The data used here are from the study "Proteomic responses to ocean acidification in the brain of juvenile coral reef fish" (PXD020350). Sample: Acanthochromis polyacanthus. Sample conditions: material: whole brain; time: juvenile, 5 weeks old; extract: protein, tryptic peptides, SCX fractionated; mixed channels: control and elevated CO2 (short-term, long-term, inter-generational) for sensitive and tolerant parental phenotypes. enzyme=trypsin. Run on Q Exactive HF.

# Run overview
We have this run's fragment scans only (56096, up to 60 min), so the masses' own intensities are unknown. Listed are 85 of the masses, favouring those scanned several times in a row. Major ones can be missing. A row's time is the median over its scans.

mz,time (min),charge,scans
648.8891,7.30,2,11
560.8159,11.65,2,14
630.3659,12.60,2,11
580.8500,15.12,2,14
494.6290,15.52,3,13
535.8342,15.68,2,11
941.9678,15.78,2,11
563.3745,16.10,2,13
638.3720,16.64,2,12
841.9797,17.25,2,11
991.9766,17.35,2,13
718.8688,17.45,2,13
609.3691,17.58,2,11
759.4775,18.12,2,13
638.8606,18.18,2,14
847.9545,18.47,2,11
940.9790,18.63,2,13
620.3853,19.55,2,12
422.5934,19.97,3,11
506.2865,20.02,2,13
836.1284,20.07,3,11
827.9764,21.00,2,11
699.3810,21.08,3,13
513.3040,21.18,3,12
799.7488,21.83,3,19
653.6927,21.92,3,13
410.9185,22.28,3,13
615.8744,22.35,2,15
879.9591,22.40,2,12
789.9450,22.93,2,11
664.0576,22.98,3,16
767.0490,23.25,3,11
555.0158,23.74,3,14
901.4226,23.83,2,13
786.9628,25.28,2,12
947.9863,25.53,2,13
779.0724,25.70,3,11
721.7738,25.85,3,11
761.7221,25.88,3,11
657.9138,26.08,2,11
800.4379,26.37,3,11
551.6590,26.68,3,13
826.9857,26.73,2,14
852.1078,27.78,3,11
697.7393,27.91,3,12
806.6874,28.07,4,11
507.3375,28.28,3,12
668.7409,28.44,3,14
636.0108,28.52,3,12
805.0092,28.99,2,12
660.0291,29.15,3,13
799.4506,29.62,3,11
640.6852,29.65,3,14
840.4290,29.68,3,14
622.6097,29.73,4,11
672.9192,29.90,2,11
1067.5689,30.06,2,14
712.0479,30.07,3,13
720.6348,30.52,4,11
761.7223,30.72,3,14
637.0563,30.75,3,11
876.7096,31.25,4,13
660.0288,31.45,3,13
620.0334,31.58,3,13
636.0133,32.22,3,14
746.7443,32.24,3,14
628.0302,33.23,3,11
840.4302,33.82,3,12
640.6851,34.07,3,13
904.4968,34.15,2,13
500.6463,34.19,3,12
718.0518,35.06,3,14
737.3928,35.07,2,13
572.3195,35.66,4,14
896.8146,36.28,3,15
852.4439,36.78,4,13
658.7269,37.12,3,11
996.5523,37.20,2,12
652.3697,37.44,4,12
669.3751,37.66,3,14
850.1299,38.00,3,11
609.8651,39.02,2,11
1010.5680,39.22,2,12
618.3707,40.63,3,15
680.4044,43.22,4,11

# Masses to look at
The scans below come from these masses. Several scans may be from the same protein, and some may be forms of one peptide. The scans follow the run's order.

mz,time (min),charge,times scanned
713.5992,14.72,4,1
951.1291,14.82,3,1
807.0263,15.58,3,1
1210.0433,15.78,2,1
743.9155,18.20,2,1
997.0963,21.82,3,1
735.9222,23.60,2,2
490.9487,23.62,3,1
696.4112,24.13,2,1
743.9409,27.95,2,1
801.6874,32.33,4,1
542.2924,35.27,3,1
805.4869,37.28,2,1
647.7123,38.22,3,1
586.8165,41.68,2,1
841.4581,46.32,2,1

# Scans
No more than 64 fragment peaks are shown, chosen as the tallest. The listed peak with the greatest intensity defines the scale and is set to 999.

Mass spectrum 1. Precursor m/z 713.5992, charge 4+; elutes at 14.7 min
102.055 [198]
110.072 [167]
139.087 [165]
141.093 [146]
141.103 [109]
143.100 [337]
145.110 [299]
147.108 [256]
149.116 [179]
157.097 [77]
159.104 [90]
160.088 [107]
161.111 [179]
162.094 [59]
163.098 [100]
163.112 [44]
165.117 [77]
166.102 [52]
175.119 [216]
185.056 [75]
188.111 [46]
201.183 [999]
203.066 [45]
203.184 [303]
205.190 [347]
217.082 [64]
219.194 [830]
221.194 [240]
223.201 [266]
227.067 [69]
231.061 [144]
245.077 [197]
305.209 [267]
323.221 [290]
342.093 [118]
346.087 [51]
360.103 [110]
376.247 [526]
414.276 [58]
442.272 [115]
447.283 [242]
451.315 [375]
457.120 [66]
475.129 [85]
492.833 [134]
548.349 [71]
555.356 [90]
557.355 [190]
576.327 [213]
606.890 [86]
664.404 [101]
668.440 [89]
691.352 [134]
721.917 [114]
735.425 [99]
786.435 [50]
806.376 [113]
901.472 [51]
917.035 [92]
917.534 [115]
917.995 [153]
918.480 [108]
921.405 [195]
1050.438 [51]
Peptide matches:
1) (itraq8)-AAEDDDEDDEDDVETK(itraq8)K(itraq8) (confident, 99%)
Protein: Prothymosin alpha b (A0A3Q1GAE9)
Assignments: [(451.315, "y1+ +K(itraq8)"), (492.833, "y3++ +TK(itraq8)"), (557.355, "y4++ +E"), (606.890, "y5++ +V"), (664.404, "y6++ +D"), (721.917, "y7++ +D"), (786.435, "y8++ +E"), (901.472, "y10++ +DD"), (376.247, "b1+ +(itraq8)-A"), (447.283, "b2+ +A"), (576.327, "b3+ +E"), (691.352, "b4+ +D"), (806.376, "b5+ +D"), (921.405, "b6+ +D"), (1050.438, "b7+ +E"), (548.349, "y4-H2O++"), (342.093, "int EDD-H2O"), (346.087, "int DDD"), (360.103, "int EDD"), (475.129, "int EDDD"), (102.055, "imm(E)"), (305.209, "cleaved tag")]

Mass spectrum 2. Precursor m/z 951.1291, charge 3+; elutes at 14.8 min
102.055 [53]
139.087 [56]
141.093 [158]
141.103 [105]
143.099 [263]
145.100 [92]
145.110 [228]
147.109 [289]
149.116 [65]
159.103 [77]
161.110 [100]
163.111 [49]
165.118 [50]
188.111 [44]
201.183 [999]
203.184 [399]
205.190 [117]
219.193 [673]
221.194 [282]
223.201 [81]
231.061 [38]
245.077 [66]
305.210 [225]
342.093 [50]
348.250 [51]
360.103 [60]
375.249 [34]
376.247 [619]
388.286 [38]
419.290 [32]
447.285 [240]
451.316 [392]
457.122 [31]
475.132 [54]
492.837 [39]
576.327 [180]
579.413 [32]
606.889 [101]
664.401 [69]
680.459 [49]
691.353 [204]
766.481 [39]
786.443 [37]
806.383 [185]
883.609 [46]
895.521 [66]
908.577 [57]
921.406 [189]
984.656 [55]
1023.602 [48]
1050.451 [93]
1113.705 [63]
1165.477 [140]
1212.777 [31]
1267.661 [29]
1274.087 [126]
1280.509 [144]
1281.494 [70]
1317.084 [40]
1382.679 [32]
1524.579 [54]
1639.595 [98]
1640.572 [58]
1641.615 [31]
The same neutral mass as scan 1, at another charge and at about the same time. Shared peaks include that scan's b5+, b6+, b7+, y1+, y3++, y5++, y6++ and y8++.
Peptide matches:
1) (itraq8)-AAEDDDEDDEDDVETK(itraq8)K(itraq8) (confident, 99%)
Protein: Prothymosin alpha b (A0A3Q1GAE9)
Assignments: [(451.316, "y1+ +K(itraq8)"), (883.609, "y2+ +K(itraq8)"), (984.656, "y3+ +T"), (492.837, "y3++"), (1113.705, "y4+ +E"), (1212.777, "y5+ +V"), (606.889, "y5++"), (664.401, "y6++ +D"), (786.443, "y8++ +ED"), (376.247, "b1+ +(itraq8)-A"), (447.285, "b2+ +A"), (576.327, "b3+ +E"), (691.353, "b4+ +D"), (806.383, "b5+ +D"), (921.406, "b6+ +D"), (1050.451, "b7+ +E"), (1165.477, "b8+ +D"), (1280.509, "b9+ +D"), (1524.579, "b11+ +ED"), (1639.595, "b12+ +D"), (348.250, "a1+"), (419.290, "a2+"), (342.093, "int EDD-H2O"), (360.103, "int EDD"), (475.132, "int EDDD"), (102.055, "imm(E)"), (305.210, "cleaved tag")]

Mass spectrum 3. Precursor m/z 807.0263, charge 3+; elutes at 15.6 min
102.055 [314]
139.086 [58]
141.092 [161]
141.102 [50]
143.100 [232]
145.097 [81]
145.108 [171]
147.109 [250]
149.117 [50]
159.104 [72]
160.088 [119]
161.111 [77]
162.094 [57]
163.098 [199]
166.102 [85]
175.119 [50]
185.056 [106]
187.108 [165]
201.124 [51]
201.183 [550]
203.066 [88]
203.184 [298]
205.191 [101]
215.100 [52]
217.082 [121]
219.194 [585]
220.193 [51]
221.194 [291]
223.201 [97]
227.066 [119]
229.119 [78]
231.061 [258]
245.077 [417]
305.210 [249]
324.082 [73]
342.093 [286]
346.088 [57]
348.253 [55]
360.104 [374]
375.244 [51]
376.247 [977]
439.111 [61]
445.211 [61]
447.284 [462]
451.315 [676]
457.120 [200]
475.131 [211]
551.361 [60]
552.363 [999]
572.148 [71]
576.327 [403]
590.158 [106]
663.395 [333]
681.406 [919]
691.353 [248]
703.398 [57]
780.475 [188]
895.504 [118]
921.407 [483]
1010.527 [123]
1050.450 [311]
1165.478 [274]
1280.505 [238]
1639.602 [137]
Compared with scan 2, the neutral mass is about 432.31 Da lighter. The peaks in common include that scan's b3+, b4+, b6+, b7+, b8+, b9+, b12+ and y1+. Shifted by that mass: scan 2's y4+ to 681.406 (y3+ here), y5+ to 780.475 (y4+ here).
Peptide matches:
1) (itraq8)-AAEDDDEDDEDDVETK(itraq8) (confident, 99%)
Protein: Prothymosin alpha b (A0A3Q1GAE9)
Assignments: [(451.315, "y1+ +K(itraq8)"), (552.363, "y2+ +T"), (681.406, "y3+ +E"), (780.475, "y4+ +V"), (895.504, "y5+ +D"), (1010.527, "y6+ +D"), (376.247, "b1+ +(itraq8)-A"), (447.284, "b2+ +A"), (576.327, "b3+ +E"), (691.353, "b4+ +D"), (921.407, "b6+ +DD"), (1050.450, "b7+ +E"), (1165.478, "b8+ +D"), (1280.505, "b9+ +D"), (1639.602, "b12+ +EDD"), (663.395, "y3-H2O+"), (348.253, "a1+"), (187.108, "int DV-CO"), (201.124, "int VE-CO"), (203.066, "int DD-CO"), (215.100, "int DV"), (217.082, "int ED-CO"), (227.066, "int ED-H2O"), (229.119, "int VE"), (231.061, "int DD"), (245.077, "int ED"), (342.093, "int EDD-H2O"), (346.088, "int DDD"), (360.104, "int EDD"), (475.131, "int EDDD"), (102.055, "imm(E)"), (305.210, "cleaved tag")]

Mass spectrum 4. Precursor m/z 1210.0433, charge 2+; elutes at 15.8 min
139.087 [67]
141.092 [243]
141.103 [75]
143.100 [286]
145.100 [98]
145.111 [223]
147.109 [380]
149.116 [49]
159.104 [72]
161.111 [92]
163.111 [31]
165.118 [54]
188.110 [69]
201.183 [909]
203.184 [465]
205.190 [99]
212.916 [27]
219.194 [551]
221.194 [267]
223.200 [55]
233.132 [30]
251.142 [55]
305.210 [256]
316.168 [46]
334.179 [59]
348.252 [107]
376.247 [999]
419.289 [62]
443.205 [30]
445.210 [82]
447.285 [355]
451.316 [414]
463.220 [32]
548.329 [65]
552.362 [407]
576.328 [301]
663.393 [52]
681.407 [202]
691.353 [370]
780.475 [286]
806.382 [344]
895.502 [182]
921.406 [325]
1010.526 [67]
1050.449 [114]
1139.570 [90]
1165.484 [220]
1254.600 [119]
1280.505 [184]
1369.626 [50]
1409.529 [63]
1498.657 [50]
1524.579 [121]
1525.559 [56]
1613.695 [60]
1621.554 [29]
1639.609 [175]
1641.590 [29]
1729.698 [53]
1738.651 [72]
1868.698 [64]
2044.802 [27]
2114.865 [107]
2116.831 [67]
Same neutral mass as scan 3, at another charge and at about the same time. Shared peaks include that scan's b9+, b12+, y1+, y2+, y3+, y4+, y5+ and y6+.
Peptide matches:
1) (itraq8)-AAEDDDEDDEDDVETK(itraq8) (confident, 99%)
Protein: Prothymosin alpha b (A0A3Q1GAE9)
Assignments: [(451.316, "y1+ +K(itraq8)"), (552.362, "y2+ +T"), (681.407, "y3+ +E"), (780.475, "y4+ +V"), (895.502, "y5+ +D"), (1010.526, "y6+ +D"), (1139.570, "y7+ +E"), (1254.600, "y8+ +D"), (1369.626, "y9+ +D"), (1498.657, "y10+ +E"), (1613.695, "y11+ +D"), (376.247, "b1+ +(itraq8)-A"), (447.285, "b2+ +A"), (576.328, "b3+ +E"), (691.353, "b4+ +D"), (806.382, "b5+ +D"), (921.406, "b6+ +D"), (1050.449, "b7+ +E"), (1165.484, "b8+ +D"), (1280.505, "b9+ +D"), (1409.529, "b10+ +E"), (1524.579, "b11+ +D"), (1639.609, "b12+ +D"), (1738.651, "b13+ +V"), (663.393, "y3-H2O+"), (348.252, "a1+"), (419.289, "a2+"), (548.329, "a3+"), (305.210, "cleaved tag")]

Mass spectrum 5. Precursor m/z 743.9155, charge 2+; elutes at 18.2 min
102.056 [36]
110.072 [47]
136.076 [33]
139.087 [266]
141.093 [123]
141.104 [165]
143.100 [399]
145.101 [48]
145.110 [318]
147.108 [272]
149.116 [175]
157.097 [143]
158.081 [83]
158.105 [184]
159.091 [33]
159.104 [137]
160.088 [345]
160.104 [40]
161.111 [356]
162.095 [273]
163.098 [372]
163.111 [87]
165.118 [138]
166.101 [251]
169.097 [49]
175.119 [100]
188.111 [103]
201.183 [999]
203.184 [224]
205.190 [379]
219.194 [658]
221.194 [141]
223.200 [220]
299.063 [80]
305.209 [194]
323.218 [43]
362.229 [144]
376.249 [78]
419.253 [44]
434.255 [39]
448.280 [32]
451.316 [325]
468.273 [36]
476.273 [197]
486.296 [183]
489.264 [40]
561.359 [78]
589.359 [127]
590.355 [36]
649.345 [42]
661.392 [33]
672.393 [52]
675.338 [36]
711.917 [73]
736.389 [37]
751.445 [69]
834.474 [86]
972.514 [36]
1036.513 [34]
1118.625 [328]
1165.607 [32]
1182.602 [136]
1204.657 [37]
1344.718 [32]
Peptide matches:
1) (itraq8)-GNLM(ox)GGWK(itraq8) (fairly confident, 90%)
Protein: Cerebellin 12 (A0A3Q1F9V8)
Assignments: [(451.316, "y1+ +K(itraq8)"), (751.445, "y4+ +GGW"), (362.229, "b1+ +(itraq8)-G"), (476.273, "b2+ +N"), (589.359, "b3+ +L"), (736.389, "b4+ +M(ox)"), (1036.513, "b7+ +GGW"), (834.474, "y5-CH4SO+"), (672.393, "b4-CH4SO+"), (972.514, "b7-CH4SO+"), (448.280, "a2+"), (561.359, "a3+"), (711.917, "p-CH4SO++"), (159.091, "imm(W)"), (305.209, "cleaved tag")]

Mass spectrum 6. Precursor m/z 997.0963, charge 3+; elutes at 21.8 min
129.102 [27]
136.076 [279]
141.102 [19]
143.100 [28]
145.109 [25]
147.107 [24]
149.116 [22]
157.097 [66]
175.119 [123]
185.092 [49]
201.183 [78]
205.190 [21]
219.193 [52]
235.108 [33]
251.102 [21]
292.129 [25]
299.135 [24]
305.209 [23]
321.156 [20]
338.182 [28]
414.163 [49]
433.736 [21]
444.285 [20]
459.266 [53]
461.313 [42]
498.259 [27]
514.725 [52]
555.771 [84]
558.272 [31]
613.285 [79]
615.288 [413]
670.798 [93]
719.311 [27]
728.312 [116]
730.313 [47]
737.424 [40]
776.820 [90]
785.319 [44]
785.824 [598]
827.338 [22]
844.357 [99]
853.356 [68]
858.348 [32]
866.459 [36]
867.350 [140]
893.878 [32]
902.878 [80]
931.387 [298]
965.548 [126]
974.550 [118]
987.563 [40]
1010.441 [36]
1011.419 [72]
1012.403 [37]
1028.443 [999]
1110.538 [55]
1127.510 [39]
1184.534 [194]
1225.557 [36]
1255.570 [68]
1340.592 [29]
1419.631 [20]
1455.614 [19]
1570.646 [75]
Peptide matches: unidentified
Seems to contain ions of: (itraq8)-RFEEEDDDDDYAGVPSNDGGYYR [z=3] - y1+ 175.119, y2+ 338.182, y5+ 615.288, y6+ 730.313, b3+ 737.424, y7+ 844.357, y8+ 931.387, y9+ 1028.443, b6+ 1110.538, y10+ 1127.510, y11+ 1184.534, b7+ 1225.557, y12+ 1255.570, b8+ 1340.592, b9+ 1455.614, b10+ 1570.646

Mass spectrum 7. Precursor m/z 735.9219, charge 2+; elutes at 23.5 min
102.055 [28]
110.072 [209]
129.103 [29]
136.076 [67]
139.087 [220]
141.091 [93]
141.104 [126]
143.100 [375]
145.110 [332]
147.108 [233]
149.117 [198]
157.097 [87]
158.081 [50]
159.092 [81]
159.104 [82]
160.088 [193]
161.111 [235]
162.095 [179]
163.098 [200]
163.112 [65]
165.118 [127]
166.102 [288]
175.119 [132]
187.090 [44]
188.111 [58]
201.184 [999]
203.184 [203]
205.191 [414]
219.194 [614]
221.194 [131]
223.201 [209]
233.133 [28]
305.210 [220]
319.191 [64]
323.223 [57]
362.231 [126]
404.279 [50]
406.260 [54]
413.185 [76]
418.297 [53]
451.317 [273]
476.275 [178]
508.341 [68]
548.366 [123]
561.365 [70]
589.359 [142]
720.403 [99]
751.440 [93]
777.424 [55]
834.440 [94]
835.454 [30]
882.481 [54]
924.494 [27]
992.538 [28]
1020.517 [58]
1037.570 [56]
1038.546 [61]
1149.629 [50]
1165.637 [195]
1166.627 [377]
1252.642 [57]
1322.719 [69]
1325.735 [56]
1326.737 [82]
Against scan 5, this peptide measures about 15.99 Da lighter. The peaks in common include that scan's b1+, b2+, b3+, y1+ and y4+. Shifted by that mass: scan 5's b4+ to 720.403, b7+ to 1020.517.
Peptide matches:
1) (itraq8)-GNLMGGWK(itraq8) (fairly confident, 90%)
Protein: Cerebellin 12 (A0A3Q1F9V8)
Assignments: [(451.317, "y1+ +K(itraq8)"), (751.440, "y4+ +GGW"), (882.481, "y5+ +M"), (362.231, "b1+ +(itraq8)-G"), (476.275, "b2+ +N"), (589.359, "b3+ +L"), (720.403, "b4+ +M"), (777.424, "b5+ +G"), (834.440, "b6+ +G"), (1020.517, "b7+ +W"), (561.365, "a3+"), (159.092, "imm(W)"), (305.210, "cleaved tag")]

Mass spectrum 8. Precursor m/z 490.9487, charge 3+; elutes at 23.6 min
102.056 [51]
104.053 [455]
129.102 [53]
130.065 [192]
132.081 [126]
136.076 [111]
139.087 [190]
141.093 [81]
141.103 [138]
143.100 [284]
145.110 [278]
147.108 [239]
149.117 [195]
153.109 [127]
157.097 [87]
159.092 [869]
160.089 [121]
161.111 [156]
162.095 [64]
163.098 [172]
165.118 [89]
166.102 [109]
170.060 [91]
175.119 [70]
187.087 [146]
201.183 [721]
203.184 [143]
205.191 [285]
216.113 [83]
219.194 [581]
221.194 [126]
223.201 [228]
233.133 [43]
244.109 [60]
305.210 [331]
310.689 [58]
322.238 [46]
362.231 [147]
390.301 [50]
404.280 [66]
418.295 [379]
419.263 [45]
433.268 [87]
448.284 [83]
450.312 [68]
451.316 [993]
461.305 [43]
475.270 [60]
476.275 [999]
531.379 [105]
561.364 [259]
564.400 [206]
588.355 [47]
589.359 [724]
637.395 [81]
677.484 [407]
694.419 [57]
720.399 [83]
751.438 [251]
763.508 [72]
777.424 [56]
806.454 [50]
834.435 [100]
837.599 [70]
Same neutral mass as scan 7, at another charge and at about the same time. The peaks in common include scan 7's b1+, b2+, b3+, b4+, b5+, b6+, y1+ and y4+.
Peptide matches:
1) (itraq8)-GNLMGGWK(itraq8) (confident, 99%)
Protein: Cerebellin 12 (A0A3Q1F9V8)
Assignments: [(451.316, "y1+ +K(itraq8)"), (637.395, "y2+ +W"), (694.419, "y3+ +G"), (751.438, "y4+ +G"), (362.231, "b1+ +(itraq8)-G"), (476.275, "b2+ +N"), (589.359, "b3+ +L"), (720.399, "b4+ +M"), (777.424, "b5+ +G"), (834.435, "b6+ +G"), (310.689, "y2-NH3++"), (448.284, "a2+"), (561.364, "a3+"), (216.113, "int GW-CO"), (244.109, "int GW"), (104.053, "imm(M)"), (159.092, "imm(W)"), (305.210, "cleaved tag")]

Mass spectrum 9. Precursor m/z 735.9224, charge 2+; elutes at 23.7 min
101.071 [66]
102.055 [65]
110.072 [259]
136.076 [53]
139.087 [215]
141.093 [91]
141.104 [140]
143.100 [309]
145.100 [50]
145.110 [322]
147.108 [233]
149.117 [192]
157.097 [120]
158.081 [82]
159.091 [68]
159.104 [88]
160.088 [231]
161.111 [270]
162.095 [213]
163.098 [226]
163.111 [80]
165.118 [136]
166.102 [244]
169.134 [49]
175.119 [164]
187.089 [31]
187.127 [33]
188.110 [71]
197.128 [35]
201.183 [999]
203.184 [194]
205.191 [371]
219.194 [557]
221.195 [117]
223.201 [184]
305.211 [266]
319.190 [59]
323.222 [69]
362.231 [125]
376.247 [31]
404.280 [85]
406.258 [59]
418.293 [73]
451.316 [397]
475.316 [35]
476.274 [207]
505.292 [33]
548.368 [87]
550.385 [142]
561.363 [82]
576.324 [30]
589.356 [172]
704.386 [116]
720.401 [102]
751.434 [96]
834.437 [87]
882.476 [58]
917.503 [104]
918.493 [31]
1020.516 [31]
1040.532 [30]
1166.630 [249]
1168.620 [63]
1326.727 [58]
The same precursor as scan 7 and at about the same time. Shared peaks include that scan's b2+, b3+, b4+, b6+, b7+, y1+, y4+ and y5+.
Peptide matches:
1) (itraq8)-GNLMGGWK(itraq8) (fairly confident, 90%)
Protein: Cerebellin 12 (A0A3Q1F9V8)
Assignments: [(451.316, "y1+ +K(itraq8)"), (751.434, "y4+ +GGW"), (882.476, "y5+ +M"), (362.231, "b1+ +(itraq8)-G"), (476.274, "b2+ +N"), (589.356, "b3+ +L"), (720.401, "b4+ +M"), (834.437, "b6+ +GG"), (1020.516, "b7+ +W"), (561.363, "a3+"), (159.091, "imm(W)"), (305.211, "cleaved tag")]

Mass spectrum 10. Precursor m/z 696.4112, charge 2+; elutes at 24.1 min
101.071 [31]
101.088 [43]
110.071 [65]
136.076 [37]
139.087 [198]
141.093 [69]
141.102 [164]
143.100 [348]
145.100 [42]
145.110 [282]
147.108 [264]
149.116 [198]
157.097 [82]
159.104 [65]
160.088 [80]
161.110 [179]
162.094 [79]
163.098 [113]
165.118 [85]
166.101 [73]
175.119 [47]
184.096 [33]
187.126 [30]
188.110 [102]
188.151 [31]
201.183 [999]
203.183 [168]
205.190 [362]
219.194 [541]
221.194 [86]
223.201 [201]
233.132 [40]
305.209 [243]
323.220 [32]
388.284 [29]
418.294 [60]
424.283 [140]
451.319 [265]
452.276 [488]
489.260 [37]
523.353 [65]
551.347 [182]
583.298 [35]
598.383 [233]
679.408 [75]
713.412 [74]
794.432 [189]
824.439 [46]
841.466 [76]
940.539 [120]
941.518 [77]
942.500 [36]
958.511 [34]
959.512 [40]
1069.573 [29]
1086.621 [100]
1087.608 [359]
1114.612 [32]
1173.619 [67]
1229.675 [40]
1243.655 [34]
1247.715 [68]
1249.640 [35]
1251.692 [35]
Peptide matches: unknown

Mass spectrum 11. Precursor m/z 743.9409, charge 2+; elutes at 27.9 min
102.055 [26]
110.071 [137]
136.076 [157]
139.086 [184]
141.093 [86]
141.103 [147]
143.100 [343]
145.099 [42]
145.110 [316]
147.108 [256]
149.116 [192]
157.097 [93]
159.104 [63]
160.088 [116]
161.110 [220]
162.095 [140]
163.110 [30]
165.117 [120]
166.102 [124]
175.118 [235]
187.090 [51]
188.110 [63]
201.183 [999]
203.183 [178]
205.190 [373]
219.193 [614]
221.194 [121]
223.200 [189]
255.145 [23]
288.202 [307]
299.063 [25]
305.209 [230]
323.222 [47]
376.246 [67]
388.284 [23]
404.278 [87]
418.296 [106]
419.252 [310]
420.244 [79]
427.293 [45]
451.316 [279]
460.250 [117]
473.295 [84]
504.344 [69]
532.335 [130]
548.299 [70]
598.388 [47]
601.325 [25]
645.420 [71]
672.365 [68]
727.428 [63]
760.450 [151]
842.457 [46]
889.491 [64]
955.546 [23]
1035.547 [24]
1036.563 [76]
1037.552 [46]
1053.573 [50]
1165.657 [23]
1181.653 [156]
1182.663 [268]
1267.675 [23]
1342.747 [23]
Peptide matches:
1) (itraq8)-NLLDEFK(itraq8) (fairly confident, 90%)
Protein: Bridge-like lipid transfer protein family member 3B (A0A3Q1H8B0)
Assignments: [(451.316, "y1+ +K(itraq8)"), (598.388, "y2+ +F"), (727.428, "y3+ +E"), (842.457, "y4+ +D"), (955.546, "y5+ +L"), (419.252, "b1+ +(itraq8)-N"), (532.335, "b2+ +L"), (645.420, "b3+ +L"), (760.450, "b4+ +D"), (889.491, "b5+ +E"), (1036.563, "b6+ +F"), (504.344, "a2+"), (102.055, "imm(E)")]

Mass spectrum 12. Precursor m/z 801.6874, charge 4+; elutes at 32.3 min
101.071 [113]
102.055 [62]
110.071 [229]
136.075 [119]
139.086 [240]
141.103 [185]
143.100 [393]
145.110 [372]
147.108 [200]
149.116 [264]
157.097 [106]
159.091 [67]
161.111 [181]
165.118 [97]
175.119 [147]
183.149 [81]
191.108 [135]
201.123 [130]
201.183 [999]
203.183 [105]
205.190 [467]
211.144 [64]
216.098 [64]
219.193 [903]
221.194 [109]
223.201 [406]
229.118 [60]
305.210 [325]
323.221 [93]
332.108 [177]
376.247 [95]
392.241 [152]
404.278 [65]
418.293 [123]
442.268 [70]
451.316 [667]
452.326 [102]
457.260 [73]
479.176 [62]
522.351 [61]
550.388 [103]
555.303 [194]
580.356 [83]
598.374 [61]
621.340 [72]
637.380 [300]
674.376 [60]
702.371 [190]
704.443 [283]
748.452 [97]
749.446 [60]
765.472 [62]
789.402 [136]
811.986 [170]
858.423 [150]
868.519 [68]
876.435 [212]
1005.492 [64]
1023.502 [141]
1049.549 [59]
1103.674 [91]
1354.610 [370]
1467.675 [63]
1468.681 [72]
Peptide matches: unassigned

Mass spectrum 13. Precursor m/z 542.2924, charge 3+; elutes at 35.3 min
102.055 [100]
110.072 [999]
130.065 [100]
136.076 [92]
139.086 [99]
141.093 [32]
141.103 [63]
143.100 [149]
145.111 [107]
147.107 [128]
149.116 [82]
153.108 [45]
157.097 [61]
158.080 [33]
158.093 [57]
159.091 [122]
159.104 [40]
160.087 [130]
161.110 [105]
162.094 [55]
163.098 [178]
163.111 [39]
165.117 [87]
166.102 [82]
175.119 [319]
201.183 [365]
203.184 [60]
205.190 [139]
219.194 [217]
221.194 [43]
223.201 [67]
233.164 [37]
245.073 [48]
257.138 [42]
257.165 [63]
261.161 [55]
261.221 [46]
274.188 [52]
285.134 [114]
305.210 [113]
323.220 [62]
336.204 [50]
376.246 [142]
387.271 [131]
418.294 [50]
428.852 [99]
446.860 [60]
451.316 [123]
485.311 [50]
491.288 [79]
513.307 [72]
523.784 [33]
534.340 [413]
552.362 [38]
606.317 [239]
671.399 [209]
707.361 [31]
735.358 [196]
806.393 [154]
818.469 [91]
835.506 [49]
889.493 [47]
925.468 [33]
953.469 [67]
Peptide matches: no reliable match

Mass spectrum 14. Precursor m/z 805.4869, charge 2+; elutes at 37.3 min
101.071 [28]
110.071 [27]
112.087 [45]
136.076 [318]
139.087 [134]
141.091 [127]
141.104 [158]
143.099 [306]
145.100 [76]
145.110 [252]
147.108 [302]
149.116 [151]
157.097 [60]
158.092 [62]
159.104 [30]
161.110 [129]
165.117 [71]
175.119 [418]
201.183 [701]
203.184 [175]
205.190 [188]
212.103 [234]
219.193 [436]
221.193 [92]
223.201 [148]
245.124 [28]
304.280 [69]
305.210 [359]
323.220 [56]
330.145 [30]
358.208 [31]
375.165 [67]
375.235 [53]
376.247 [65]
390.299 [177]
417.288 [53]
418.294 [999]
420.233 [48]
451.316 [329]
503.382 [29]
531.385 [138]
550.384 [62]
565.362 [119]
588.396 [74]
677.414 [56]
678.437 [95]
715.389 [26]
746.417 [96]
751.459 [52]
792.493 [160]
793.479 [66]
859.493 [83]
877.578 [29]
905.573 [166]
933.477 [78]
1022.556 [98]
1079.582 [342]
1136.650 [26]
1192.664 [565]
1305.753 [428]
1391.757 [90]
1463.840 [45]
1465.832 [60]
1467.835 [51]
Peptide matches:
1) (itraq8)-ILGYLNTGVLSR (fairly confident, 90%)
Protein: Solute carrier family 6 member 17 (A0A3Q1ED19)
Assignments: [(175.119, "y1+ +R"), (375.235, "y3+ +LS"), (746.417, "y7+"), (859.493, "y8+ +L"), (1022.556, "y9+ +Y"), (1079.582, "y10+ +G"), (1192.664, "y11+ +L"), (418.294, "b1+ +(itraq8)-I"), (531.385, "b2+ +L"), (588.396, "b3+ +G"), (751.459, "b4+ +Y"), (1136.650, "b8+"), (158.092, "y1-NH3+"), (245.124, "y2-NH3+"), (358.208, "y3-NH3+"), (390.299, "a1+"), (503.382, "a2+"), (112.087, "imm(R-NH3)"), (136.076, "imm(Y)"), (305.210, "cleaved tag")]

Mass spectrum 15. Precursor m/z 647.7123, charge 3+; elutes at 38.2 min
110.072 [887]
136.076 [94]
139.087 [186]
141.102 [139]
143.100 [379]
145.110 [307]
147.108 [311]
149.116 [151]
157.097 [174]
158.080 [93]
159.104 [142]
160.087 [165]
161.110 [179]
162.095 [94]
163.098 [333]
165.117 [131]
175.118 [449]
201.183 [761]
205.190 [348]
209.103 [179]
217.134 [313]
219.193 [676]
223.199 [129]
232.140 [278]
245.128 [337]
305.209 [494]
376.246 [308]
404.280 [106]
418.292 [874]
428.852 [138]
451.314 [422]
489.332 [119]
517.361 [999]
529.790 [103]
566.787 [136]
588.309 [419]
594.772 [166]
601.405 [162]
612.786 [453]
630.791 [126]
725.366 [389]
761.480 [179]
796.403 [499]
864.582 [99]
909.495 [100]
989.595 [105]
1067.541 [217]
Peptide matches:
1) (itraq8)-IVPFISAIAHAEVNR (confident, 99%)
Protein: Ras GTPase-activating protein 2 (A0A3Q1FWT3)
Assignments: [(175.118, "y1+ +R"), (588.309, "y5+"), (725.366, "y6+ +H"), (796.403, "y7+ +A"), (909.495, "y8+ +I"), (1067.541, "y10+ +SA"), (418.292, "b1+ +(itraq8)-I"), (517.361, "b2+ +V"), (761.480, "b4+ +PF"), (110.072, "imm(H)"), (305.209, "cleaved tag")]

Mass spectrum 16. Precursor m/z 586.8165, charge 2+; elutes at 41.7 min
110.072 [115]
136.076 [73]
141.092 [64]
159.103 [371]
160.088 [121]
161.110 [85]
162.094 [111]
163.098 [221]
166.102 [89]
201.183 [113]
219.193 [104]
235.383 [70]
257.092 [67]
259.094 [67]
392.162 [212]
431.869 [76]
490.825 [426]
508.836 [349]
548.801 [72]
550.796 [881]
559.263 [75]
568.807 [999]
Peptide matches: no confident match

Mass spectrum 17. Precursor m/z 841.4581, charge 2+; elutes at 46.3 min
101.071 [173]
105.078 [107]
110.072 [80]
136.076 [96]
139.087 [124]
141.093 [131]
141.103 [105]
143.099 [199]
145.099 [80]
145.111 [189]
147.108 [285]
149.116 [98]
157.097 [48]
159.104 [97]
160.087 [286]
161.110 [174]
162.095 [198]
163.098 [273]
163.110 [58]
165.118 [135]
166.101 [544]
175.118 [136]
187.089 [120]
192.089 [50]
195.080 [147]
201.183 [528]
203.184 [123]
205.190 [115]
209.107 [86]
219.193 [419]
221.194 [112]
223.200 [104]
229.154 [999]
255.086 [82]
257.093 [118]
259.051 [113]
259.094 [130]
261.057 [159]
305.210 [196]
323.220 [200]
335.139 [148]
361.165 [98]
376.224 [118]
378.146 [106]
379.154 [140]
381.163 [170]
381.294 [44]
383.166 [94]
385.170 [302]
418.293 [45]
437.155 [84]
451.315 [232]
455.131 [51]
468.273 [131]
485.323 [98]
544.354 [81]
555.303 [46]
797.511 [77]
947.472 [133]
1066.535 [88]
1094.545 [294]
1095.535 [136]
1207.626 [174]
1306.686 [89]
Peptide matches:
1) (itraq8)-YSTFSGFLVFPL (confident, 99%)
Protein: Cerebellin 12 (A0A3Q1F9V8)
Assignments: [(229.154, "y2+ +PL"), (376.224, "y3+ +F"), (468.273, "b1+ +(itraq8)-Y"), (555.303, "b2+ +S"), (947.472, "b6+"), (1094.545, "b7+ +F"), (1207.626, "b8+ +L"), (1306.686, "b9+ +V"), (136.076, "imm(Y)"), (305.210, "cleaved tag")]

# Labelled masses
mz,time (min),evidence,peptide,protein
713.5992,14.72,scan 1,(itraq8)-AAEDDDEDDEDDVETK(itraq8)K(itraq8),Prothymosin alpha b (A0A3Q1GAE9)
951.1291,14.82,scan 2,(itraq8)-AAEDDDEDDEDDVETK(itraq8)K(itraq8),Prothymosin alpha b (A0A3Q1GAE9)
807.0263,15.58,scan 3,(itraq8)-AAEDDDEDDEDDVETK(itraq8),Prothymosin alpha b (A0A3Q1GAE9)
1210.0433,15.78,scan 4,(itraq8)-AAEDDDEDDEDDVETK(itraq8),Prothymosin alpha b (A0A3Q1GAE9)
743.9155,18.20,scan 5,(itraq8)-GNLM(ox)GGWK(itraq8),Cerebellin 12 (A0A3Q1F9V8)
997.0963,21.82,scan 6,unassigned,-
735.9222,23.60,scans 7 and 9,(itraq8)-GNLMGGWK(itraq8),Cerebellin 12 (A0A3Q1F9V8)
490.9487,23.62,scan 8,(itraq8)-GNLMGGWK(itraq8),Cerebellin 12 (A0A3Q1F9V8)
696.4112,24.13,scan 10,unassigned,-
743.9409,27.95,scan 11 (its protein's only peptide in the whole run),(itraq8)-NLLDEFK(itraq8),Bridge-like lipid transfer protein family member 3B (A0A3Q1H8B0) (rests on one peptide)
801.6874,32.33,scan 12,unassigned,-
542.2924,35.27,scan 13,unassigned,-
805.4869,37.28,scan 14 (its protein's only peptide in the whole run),(itraq8)-ILGYLNTGVLSR,Solute carrier family 6 member 17 (A0A3Q1ED19) (rests on one peptide)
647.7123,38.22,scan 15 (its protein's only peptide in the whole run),(itraq8)-IVPFISAIAHAEVNR,Ras GTPase-activating protein 2 (A0A3Q1FWT3) (rests on one peptide)
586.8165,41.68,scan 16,unassigned,-
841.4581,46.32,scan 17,(itraq8)-YSTFSGFLVFPL,Cerebellin 12 (A0A3Q1F9V8)

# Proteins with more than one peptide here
- Scans 1, 2, 3 and 4: 2 peptides of Prothymosin alpha b (A0A3Q1GAE9). These scans cover residues 86-102 of its 109 residues.
- Scans 5, 7, 8, 9 and 17: 2 peptides of Cerebellin 12 (A0A3Q1F9V8). These scans cover residues 180-199 of its 199 residues.